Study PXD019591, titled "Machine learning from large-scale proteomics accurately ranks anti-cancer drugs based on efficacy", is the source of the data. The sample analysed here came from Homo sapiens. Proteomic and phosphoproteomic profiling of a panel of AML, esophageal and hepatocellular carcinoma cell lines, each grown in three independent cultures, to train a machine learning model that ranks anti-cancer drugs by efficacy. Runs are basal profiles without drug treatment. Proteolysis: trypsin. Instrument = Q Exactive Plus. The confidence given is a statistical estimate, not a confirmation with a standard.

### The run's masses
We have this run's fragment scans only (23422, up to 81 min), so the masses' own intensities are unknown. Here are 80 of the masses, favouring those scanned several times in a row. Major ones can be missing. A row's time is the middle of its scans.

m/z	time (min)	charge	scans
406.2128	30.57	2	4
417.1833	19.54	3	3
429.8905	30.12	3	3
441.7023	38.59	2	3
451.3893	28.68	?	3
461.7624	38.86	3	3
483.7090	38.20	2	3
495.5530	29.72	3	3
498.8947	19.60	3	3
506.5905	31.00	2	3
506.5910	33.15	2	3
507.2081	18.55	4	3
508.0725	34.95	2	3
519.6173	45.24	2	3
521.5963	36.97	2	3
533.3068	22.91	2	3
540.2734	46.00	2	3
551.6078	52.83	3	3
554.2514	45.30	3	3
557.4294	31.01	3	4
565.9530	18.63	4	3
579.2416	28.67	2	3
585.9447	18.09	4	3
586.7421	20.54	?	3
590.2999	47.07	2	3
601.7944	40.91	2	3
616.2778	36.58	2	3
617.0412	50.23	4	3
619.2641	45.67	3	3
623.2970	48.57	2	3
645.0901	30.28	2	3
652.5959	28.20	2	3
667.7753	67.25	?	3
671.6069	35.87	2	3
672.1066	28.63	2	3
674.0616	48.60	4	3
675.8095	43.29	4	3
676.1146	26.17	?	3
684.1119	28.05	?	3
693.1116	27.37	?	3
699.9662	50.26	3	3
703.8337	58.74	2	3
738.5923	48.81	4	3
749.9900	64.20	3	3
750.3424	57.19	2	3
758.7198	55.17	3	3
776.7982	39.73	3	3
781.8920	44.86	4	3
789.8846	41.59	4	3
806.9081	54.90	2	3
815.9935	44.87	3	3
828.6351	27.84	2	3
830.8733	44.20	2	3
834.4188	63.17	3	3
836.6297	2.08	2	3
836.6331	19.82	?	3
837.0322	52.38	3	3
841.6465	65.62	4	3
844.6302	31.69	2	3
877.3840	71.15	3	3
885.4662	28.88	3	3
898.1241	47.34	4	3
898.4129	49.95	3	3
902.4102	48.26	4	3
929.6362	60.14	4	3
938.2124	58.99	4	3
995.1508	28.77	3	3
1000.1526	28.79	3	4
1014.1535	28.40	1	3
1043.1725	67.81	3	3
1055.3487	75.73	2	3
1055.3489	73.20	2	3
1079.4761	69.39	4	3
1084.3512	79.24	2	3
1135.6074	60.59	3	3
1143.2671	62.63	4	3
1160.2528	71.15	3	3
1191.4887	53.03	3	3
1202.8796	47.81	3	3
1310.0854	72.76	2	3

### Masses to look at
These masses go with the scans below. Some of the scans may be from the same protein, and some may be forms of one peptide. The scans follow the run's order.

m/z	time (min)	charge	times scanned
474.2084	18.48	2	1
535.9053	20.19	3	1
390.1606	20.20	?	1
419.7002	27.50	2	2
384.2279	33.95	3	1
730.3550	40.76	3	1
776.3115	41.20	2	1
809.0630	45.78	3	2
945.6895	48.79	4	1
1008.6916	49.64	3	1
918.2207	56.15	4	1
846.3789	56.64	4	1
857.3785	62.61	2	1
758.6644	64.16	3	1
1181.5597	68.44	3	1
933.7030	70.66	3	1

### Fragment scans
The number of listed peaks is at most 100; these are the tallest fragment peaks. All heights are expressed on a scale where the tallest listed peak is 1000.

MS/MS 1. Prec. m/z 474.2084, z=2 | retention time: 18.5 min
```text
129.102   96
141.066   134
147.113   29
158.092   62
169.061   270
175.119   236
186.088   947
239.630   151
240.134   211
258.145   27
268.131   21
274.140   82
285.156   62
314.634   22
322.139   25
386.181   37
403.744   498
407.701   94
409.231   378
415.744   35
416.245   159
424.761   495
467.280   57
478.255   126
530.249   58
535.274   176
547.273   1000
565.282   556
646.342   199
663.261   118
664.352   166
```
Rank 1: ANVSS(+79.97)PHR
Assignment confidence: 98%
Protein: Proteasome inhibitor PI31 subunit (PSMF1, Q92530)
Fragment assignments:
158.092	a2
169.061	b2-NH3
175.119	y1
186.088	b2
239.630	y4-H3PO4 2+
268.131	b3-NH3
285.156	b3
409.231	y3
478.255	y4-H3PO4
565.282	y5-H3PO4
663.261	y5
664.352	y6-H3PO4

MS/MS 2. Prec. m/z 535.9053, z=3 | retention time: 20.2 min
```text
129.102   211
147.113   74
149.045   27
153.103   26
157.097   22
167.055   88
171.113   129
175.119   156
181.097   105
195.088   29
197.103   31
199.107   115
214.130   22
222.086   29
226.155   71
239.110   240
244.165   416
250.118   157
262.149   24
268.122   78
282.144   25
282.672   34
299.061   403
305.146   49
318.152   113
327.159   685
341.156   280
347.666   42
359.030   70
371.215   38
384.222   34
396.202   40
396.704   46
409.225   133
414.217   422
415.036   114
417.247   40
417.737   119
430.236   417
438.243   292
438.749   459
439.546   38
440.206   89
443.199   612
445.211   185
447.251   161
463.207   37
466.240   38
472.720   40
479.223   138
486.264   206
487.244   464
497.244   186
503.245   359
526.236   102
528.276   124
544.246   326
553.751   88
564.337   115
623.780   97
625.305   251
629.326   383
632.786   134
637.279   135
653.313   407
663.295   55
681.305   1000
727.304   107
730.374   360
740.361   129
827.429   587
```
Rank 1: GRNDTHPTTGSAS(+79.97)PK
Assignment confidence: 75%
Competing matches: GRNDTHPTTGS(+79.97)ASPK, 20%
These differ only in where the modification sits.
Protein: Myeloid cell surface antigen CD33 (CD33, P20138)
Fragment assignments (first sequence):
129.102	y1-H2O
147.113	y1
157.097	y3-H3PO4 2+
171.113	internal-PT-CO
181.097	internal-PT-H2O
197.103	b2-NH3
199.107	internal-PT
214.130	b2
226.155	y2-H2O
244.165	y2
341.156	b6 2+
384.222	y4-H3PO4
414.217	y9-H3PO4 2+
440.206	b8 2+
443.199	b4
463.207	y9 2+
503.245	precursor-H3PO4 3+
526.236	b5-H2O
528.276	y6-H3PO4
544.246	b5
553.751	b11-H2O 2+
629.326	y7-H3PO4
632.786	b13-H3PO4 2+
653.313	a6
663.295	b6-H2O
681.305	b6
727.304	y7
730.374	y8-H3PO4
827.429	y9-H3PO4

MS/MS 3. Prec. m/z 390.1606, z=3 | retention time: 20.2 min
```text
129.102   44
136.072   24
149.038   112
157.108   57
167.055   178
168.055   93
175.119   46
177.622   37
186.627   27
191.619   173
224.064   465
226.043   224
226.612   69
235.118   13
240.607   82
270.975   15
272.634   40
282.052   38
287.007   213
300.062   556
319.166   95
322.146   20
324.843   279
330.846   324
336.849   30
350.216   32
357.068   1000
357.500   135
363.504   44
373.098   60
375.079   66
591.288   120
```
Rank 1: RRS(+79.97)PSYS(+79.97)R
Assignment confidence: 65%
Competing matches: RRS(+79.97)PS(+79.97)YSR, 20%
These differ only in where the modification sits.
Protein: Cyclin-dependent kinase 13 (CDK13, Q14004) (or a close relative)
Fragment assignments (first sequence):
157.108	b2 2+
175.119	y1
191.619	b3-H3PO4 2+
240.607	b3 2+
357.500	precursor-H3PO4 3+
591.288	y5-H3PO4

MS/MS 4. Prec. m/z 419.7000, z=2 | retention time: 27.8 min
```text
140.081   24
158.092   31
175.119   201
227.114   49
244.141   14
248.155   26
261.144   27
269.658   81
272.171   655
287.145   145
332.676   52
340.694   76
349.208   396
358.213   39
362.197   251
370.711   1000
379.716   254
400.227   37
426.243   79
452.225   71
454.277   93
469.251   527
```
Rank 1: SRVGS(+79.97)PR
Assignment confidence: 98%
Protein: Astrotactin-1 (ASTN1, O14525)
Fragment assignments:
158.092	y1-NH3
175.119	y1
227.114	b2-NH3
244.141	b2
272.171	y2
370.711	precursor-H3PO4 2+
400.227	b4
469.251	b5-H3PO4

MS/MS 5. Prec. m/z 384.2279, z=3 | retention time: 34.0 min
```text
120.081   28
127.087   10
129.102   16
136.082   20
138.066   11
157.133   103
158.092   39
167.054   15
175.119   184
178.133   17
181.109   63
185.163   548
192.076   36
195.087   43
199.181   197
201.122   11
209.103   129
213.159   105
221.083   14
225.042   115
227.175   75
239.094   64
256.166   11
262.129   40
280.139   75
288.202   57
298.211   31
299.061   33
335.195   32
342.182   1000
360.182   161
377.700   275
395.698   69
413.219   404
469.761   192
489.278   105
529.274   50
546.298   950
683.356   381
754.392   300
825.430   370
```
Rank 1: VLIAAHGNSLR
Assignment confidence: 99%
Protein: Phosphoglycerate mutase 1 (PGAM1, P18669) (or a close relative)
Fragment assignments:
158.092	y1-NH3
175.119	y1
181.109	internal-AH-CO
185.163	a2
195.087	internal-HG
199.181	internal-LI-CO
201.122	internal-SL
209.103	internal-AH
213.159	b2
227.175	internal-LI
256.166	internal-IAA
280.139	internal-AAH
288.202	y2
298.211	internal-LIA
342.182	y6 2+
377.700	y7 2+
413.219	y8 2+
469.761	y9 2+
489.278	y4
529.274	y5-NH3
546.298	y5
683.356	y6
754.392	y7
825.430	y8

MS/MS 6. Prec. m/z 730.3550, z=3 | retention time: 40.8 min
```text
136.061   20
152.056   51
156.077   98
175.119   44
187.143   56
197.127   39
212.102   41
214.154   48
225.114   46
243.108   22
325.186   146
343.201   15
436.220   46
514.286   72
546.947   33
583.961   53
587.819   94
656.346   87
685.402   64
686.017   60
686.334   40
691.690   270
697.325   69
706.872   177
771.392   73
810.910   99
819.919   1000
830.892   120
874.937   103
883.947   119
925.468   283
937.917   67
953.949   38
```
Rank 1: QLT(+79.97)QPETHFGREPAAAISR
Assignment confidence: 99%
Protein: Drebrin-like protein (DBNL, Q9UJU6)
Fragment assignments:
175.119	y1
214.154	a2
325.186	b3-H3PO4
343.201	y7 2+
514.286	y10 2+
587.819	y11 2+
656.346	y12 2+
685.402	y7
706.872	y13 2+
771.392	y14 2+
810.910	y15-H2O 2+
819.919	y15 2+
874.937	y16-H2O 2+
883.947	y16 2+
925.468	y17-H3PO4 2+

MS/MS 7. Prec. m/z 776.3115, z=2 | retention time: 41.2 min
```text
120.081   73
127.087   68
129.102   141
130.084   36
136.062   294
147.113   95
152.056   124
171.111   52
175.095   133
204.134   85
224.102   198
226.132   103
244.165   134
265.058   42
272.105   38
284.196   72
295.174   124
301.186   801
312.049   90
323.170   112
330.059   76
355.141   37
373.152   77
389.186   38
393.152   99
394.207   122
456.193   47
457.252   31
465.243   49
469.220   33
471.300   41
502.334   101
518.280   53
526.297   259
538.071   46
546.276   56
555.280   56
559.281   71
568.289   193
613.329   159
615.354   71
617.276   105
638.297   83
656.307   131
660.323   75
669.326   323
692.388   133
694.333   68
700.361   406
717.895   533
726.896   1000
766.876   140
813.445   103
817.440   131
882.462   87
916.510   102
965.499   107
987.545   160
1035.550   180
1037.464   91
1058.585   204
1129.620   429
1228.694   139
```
Rank 1: AMS(+79.97)TTS(+79.97)ISSPQPGK
Assignment confidence: 45%
Competing matches: AMST(+79.97)TS(+79.97)ISSPQPGK, 20%; AMS(+79.97)TT(+79.97)SISSPQPGK, 15%; AMSTT(+79.97)S(+79.97)ISSPQPGK, 5%
These differ only in where the modification sits.
Protein: Drebrin-like protein (DBNL, Q9UJU6)
Fragment assignments (first sequence):
129.102	y1-H2O
130.084	y1-NH3
147.113	y1
204.134	y2
272.105	b3-H3PO4
301.186	y3
323.170	internal-PQP
373.152	b4-H3PO4
526.297	y5
613.329	y6
700.361	y7
813.445	y8
882.462	y9-H3PO4

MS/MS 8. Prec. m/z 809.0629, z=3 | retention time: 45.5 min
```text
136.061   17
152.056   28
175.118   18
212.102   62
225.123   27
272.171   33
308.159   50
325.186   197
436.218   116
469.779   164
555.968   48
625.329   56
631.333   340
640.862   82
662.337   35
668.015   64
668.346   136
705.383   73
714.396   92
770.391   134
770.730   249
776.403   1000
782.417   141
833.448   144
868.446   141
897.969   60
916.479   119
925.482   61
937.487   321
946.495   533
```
Rank 1: (-17.03)-QLT(+79.97)QPETHFGREPAAAISRPR
Assignment confidence: 99%
Protein: Drebrin-like protein (DBNL, Q9UJU6)
Fragment assignments:
175.118	y1
225.123	b2
272.171	y2
308.159	b3-H3PO4
436.218	b4-H3PO4
469.779	y9 2+
640.862	y12 2+
705.383	y13-H2O 2+
714.396	y13 2+
776.403	precursor-H3PO4 3+
833.448	y15 2+
897.969	y16 2+
937.487	y17-H2O 2+
946.495	y17 2+

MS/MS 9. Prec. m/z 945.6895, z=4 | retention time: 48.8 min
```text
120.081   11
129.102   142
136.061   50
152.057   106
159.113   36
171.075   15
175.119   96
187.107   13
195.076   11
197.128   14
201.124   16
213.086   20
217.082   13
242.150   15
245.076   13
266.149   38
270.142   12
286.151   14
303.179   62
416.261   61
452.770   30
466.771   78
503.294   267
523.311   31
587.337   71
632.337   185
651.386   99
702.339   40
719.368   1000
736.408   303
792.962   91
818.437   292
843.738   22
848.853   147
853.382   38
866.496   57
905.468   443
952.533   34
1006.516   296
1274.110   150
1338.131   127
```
Rank 1: KTQQLHPVLQKPSVFGNDS(+79.97)DDDDETSVSESLQR
Assignment confidence: 98%
Protein: Nuclear speckle splicing regulatory protein 1 (NSRP1, Q9H0G5)
Fragment assignments:
120.081	F immonium
159.113	internal-SV-CO
175.119	y1
187.107	internal-SV
197.128	internal-PV
201.124	internal-SL
217.082	internal-SE
242.150	internal-QL
245.076	internal-DE
286.151	y2-NH3
303.179	y2
416.261	y3
466.771	b8 2+
503.294	y4
523.311	b9 2+
587.337	b10 2+
632.337	y5
651.386	b11 2+
702.339	y6-NH3
719.368	y6
736.408	b6
792.962	b14 2+
818.437	y7
866.496	b15 2+
905.468	y8
1006.516	y9
1274.110	b23-H3PO4 2+

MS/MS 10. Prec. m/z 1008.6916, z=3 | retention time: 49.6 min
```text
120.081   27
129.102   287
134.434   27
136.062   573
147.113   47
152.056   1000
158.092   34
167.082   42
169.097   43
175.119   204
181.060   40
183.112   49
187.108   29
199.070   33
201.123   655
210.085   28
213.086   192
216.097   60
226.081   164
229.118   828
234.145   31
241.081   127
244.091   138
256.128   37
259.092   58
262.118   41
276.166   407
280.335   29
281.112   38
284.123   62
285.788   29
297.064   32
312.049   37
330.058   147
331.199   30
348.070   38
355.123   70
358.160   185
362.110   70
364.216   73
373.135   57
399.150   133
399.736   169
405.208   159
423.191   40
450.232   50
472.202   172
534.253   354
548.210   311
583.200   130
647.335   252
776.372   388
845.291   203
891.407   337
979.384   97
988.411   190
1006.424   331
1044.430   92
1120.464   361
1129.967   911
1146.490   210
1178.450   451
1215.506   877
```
Rank 1: VEENPDADS(+79.97)DFDAKS(+79.97)S(+79.97)ADDEIEETR
Assignment confidence: 80%
Protein: Nuclear speckle splicing regulatory protein 1 (NSRP1, Q9H0G5), if the peptide is right
Fragment assignments:
120.081	F immonium
158.092	y1-NH3
175.119	y1
201.123	a2
229.118	b2
276.166	y2
284.123	internal-PDA
355.123	internal-EEN-H2O
358.160	b3
373.135	internal-EEN
399.150	internal-PDAD
405.208	y3
472.202	b4
534.253	y4
647.335	y5
776.372	y6
891.407	y7
988.411	y8-H2O
1006.424	y8
1146.490	y10-H3PO4

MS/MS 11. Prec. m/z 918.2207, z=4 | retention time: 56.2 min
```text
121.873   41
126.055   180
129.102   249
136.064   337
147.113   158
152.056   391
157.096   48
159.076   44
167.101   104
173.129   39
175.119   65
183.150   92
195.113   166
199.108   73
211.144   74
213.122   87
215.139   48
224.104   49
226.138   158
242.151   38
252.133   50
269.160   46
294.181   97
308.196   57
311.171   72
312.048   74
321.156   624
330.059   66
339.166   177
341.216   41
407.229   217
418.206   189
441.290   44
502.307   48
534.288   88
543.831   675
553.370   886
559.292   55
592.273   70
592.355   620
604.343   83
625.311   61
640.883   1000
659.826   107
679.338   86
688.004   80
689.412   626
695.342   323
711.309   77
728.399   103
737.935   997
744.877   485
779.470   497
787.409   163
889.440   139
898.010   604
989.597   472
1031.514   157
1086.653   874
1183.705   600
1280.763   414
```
Rank 1: KPSKYPLC(+57.02)SADAAVSTTPPGS(+79.97)PPPPPPLPEPPVLK
Assignment confidence: 90%
Protein: Death-inducer obliterator 1 (DIDO1, Q9BTC0)
Fragment assignments:
129.102	y1-H2O
147.113	y1
157.096	b3 2+
159.076	internal-SA
183.150	internal-PL-CO
195.113	internal-PP
199.108	internal-TP
211.144	internal-PL
242.151	internal-AAV
252.133	internal-PPG
294.181	internal-PPV
308.196	internal-PPL
534.288	internal-PPLPE
543.831	y10 2+
553.370	y5
592.355	y11 2+
604.343	b5
640.883	y12 2+
659.826	b12 2+
689.412	y13 2+
695.342	b13 2+
737.935	y14 2+
744.877	b14 2+
779.470	y7
889.440	b17 2+
898.010	y18-H3PO4 2+
989.597	y9
1086.653	y10
1183.705	y11
1280.763	y12

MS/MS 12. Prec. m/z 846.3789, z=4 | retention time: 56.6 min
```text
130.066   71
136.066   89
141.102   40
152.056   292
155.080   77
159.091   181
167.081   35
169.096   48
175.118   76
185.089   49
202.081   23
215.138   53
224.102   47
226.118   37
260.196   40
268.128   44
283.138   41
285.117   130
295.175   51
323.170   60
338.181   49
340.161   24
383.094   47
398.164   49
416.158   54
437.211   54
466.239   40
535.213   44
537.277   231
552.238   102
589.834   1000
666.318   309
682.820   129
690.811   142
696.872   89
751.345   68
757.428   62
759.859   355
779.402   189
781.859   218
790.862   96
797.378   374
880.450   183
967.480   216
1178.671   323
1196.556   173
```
Rank 1: SPTTS(+79.97)PIYHNGQDLSWPGPANDSTLEAQYR
Assignment confidence: 50%
Competing matches: S(+79.97)PTTSPIYHNGQDLSWPGPANDSTLEAQYR, 20%; SPT(+79.97)TSPIYHNGQDLSWPGPANDSTLEAQYR, 10%; SPTT(+79.97)SPIYHNGQDLSWPGPANDSTLEAQYR, 5%
These differ only in where the modification sits.
Protein: Docking protein 3 (DOK3, Q7L591)
Fragment assignments (first sequence):
141.102	internal-PA-CO
155.080	internal-PG
159.091	W immonium
167.081	b2-H2O
169.096	internal-PA
175.118	y1
185.089	b2
215.138	internal-TL
226.118	internal-GPA
268.128	b3-H2O
283.138	internal-PAN
323.170	internal-PGPA
338.181	y2
340.161	internal-GPAN
398.164	internal-PAND
437.211	internal-PGPAN
466.239	y3
537.277	y4
552.238	internal-PGPAND
666.318	y5
682.820	y12 2+
690.811	b13-H3PO4 2+
751.345	y14-NH3 2+
759.859	y14 2+
779.402	y6
790.862	b15-H3PO4 2+
880.450	y7
967.480	y8
1196.556	y10

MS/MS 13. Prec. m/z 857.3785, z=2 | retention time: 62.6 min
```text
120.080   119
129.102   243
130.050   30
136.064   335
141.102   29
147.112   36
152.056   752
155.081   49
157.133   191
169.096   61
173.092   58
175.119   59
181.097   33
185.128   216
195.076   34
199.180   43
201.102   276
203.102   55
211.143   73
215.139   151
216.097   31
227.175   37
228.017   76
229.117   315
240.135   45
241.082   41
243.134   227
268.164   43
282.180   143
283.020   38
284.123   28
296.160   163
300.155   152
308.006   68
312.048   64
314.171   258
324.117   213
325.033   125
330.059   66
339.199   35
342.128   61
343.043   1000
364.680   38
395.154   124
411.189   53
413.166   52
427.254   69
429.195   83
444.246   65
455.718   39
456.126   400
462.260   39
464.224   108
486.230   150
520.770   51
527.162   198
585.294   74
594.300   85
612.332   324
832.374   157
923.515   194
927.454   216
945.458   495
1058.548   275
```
Rank 1: no reliable match

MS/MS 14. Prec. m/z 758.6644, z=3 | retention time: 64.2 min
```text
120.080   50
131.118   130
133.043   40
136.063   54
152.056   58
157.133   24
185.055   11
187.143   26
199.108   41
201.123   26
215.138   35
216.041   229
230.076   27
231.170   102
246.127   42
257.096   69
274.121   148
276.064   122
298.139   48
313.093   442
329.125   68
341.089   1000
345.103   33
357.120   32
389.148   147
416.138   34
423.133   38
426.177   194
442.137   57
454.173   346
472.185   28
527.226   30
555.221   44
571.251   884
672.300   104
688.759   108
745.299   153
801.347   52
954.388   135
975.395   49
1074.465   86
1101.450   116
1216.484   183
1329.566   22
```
Rank 1: LC(+57.02)DFGSASHVADNDITPY(+79.97)LV
Assignment confidence: 90%
Protein: Serine/threonine-protein kinase PRP4 homolog (PRP4K, Q13523)
Fragment assignments:
120.080	F immonium
133.043	C(cam) immonium
216.041	Y(ph) immonium
231.170	y2
246.127	a2
274.121	b2
345.103	internal-DND
389.148	b3
416.138	internal-ADND
423.133	internal-C(+57.02)DF
442.137	internal-TPY(+79.97)
454.173	internal-PY(+79.97)L
555.221	internal-ITPY(+79.97)
571.251	y4
672.300	y5
745.299	b14 2+
975.395	b9
1074.465	b10

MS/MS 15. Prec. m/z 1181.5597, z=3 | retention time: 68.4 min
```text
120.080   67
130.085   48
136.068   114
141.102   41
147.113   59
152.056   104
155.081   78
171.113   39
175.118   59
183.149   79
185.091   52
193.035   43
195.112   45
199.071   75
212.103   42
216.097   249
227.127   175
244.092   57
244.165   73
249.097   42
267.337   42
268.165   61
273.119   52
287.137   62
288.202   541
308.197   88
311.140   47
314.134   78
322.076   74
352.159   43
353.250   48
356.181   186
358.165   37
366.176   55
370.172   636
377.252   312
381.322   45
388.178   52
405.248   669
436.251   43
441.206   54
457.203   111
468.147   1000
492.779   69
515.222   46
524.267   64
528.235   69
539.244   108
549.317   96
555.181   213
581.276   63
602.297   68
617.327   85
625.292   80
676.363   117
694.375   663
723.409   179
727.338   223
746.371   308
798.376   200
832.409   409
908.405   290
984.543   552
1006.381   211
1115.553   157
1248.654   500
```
Rank 1: SPEPLGLPQSQSAQALTPPPIPN(+0.98)GSAPEGPASPGS(+79.97)Q
Assignment confidence: 90%
Protein: Serine/threonine-protein phosphatase 6 regulatory subunit 1 (PPP6R1, Q9UPN7)
Fragment assignments:
185.091	b2
216.097	y2-H3PO4
268.165	internal-PLG
273.119	y3-H3PO4
308.197	internal-PPI
314.134	b3
322.076	internal-PGS(+79.97)
370.172	y4-H3PO4
405.248	internal-PPPI
441.206	internal-PQSQ
457.203	y5-H3PO4
468.147	y4
524.267	b5
528.235	y6-H3PO4
539.244	internal-PEGPAS
555.181	y5
617.327	internal-PPPIPN(+0.98)
625.292	y7-H3PO4
676.363	b7-H2O
694.375	b7
908.405	y10-H3PO4
1006.381	y10

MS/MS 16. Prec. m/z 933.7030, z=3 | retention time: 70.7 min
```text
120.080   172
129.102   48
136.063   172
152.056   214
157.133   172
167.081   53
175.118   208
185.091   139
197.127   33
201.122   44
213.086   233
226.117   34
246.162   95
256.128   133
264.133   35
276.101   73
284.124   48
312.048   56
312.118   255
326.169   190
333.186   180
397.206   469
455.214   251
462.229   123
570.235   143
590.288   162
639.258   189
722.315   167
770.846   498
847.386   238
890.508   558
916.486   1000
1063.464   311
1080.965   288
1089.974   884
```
Rank 1: (-17.03)-QEAIPDLEDS(+79.97)PPVS(+79.97)DSEEQQESAR
Assignment confidence: 80%
Competing matches: (-17.03)-QEAIPDLEDS(+79.97)PPVSDS(+79.97)EEQQESAR, 10%
These differ only in where the modification sits.
Protein: Death-inducer obliterator 1 (DIDO1, Q9BTC0)
Fragment assignments (first sequence):
175.118	y1
213.086	a2
284.124	a3
312.118	b3
326.169	internal-IPD
333.186	y3
397.206	internal-AIPD
455.214	internal-PDLE
462.229	y4
570.235	internal-PDLED
590.288	y5
722.315	y13-H3PO4 2+
770.846	y14-H3PO4 2+
847.386	y7
1063.464	y9

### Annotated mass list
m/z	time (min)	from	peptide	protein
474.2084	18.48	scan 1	ANVSS(+79.97)PHR	PSMF1
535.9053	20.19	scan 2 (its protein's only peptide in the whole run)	GRNDTHPTTGSAS(+79.97)PK (site uncertain)	CD33 (rests on one peptide)
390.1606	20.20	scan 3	RRS(+79.97)PSYS(+79.97)R (site uncertain)	CDK13 (or a close relative)
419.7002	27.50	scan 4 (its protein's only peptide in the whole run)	SRVGS(+79.97)PR	ASTN1 (rests on one peptide)
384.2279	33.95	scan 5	VLIAAHGNSLR	PGAM1 (or a close relative)
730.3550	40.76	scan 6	QLT(+79.97)QPETHFGREPAAAISR	DBNL
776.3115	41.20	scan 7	AMS(+79.97)TTS(+79.97)ISSPQPGK (site uncertain)	DBNL
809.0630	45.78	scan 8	(-17.03)-QLT(+79.97)QPETHFGREPAAAISRPR	DBNL
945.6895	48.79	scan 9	KTQQLHPVLQKPSVFGNDS(+79.97)DDDDETSVSESLQR	NSRP1
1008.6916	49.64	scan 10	VEENPDADS(+79.97)DFDAKS(+79.97)S(+79.97)ADDEIEETR (uncertain)	NSRP1, if the peptide is right
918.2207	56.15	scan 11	KPSKYPLC(+57.02)SADAAVSTTPPGS(+79.97)PPPPPPLPEPPVLK	DIDO1
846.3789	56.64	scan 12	SPTTS(+79.97)PIYHNGQDLSWPGPANDSTLEAQYR (site uncertain)	DOK3
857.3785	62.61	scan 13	unknown	-
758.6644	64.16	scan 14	LC(+57.02)DFGSASHVADNDITPY(+79.97)LV	PRP4K
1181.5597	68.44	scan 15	SPEPLGLPQSQSAQALTPPPIPN(+0.98)GSAPEGPASPGS(+79.97)Q	PPP6R1
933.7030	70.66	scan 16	(-17.03)-QEAIPDLEDS(+79.97)PPVS(+79.97)DSEEQQESAR (site uncertain)	DIDO1

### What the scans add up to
- Scans 6, 7 and 8: 3 peptides of Drebrin-like protein (DBNL, Q9UJU6). These scans cover residues 267-280 and 289-309 of its 430 residues.
- Scans 11 and 16: 2 peptides of Death-inducer obliterator 1 (DIDO1, Q9BTC0). These scans cover residues 796-819 and 1240-1274 of its 2240 residues.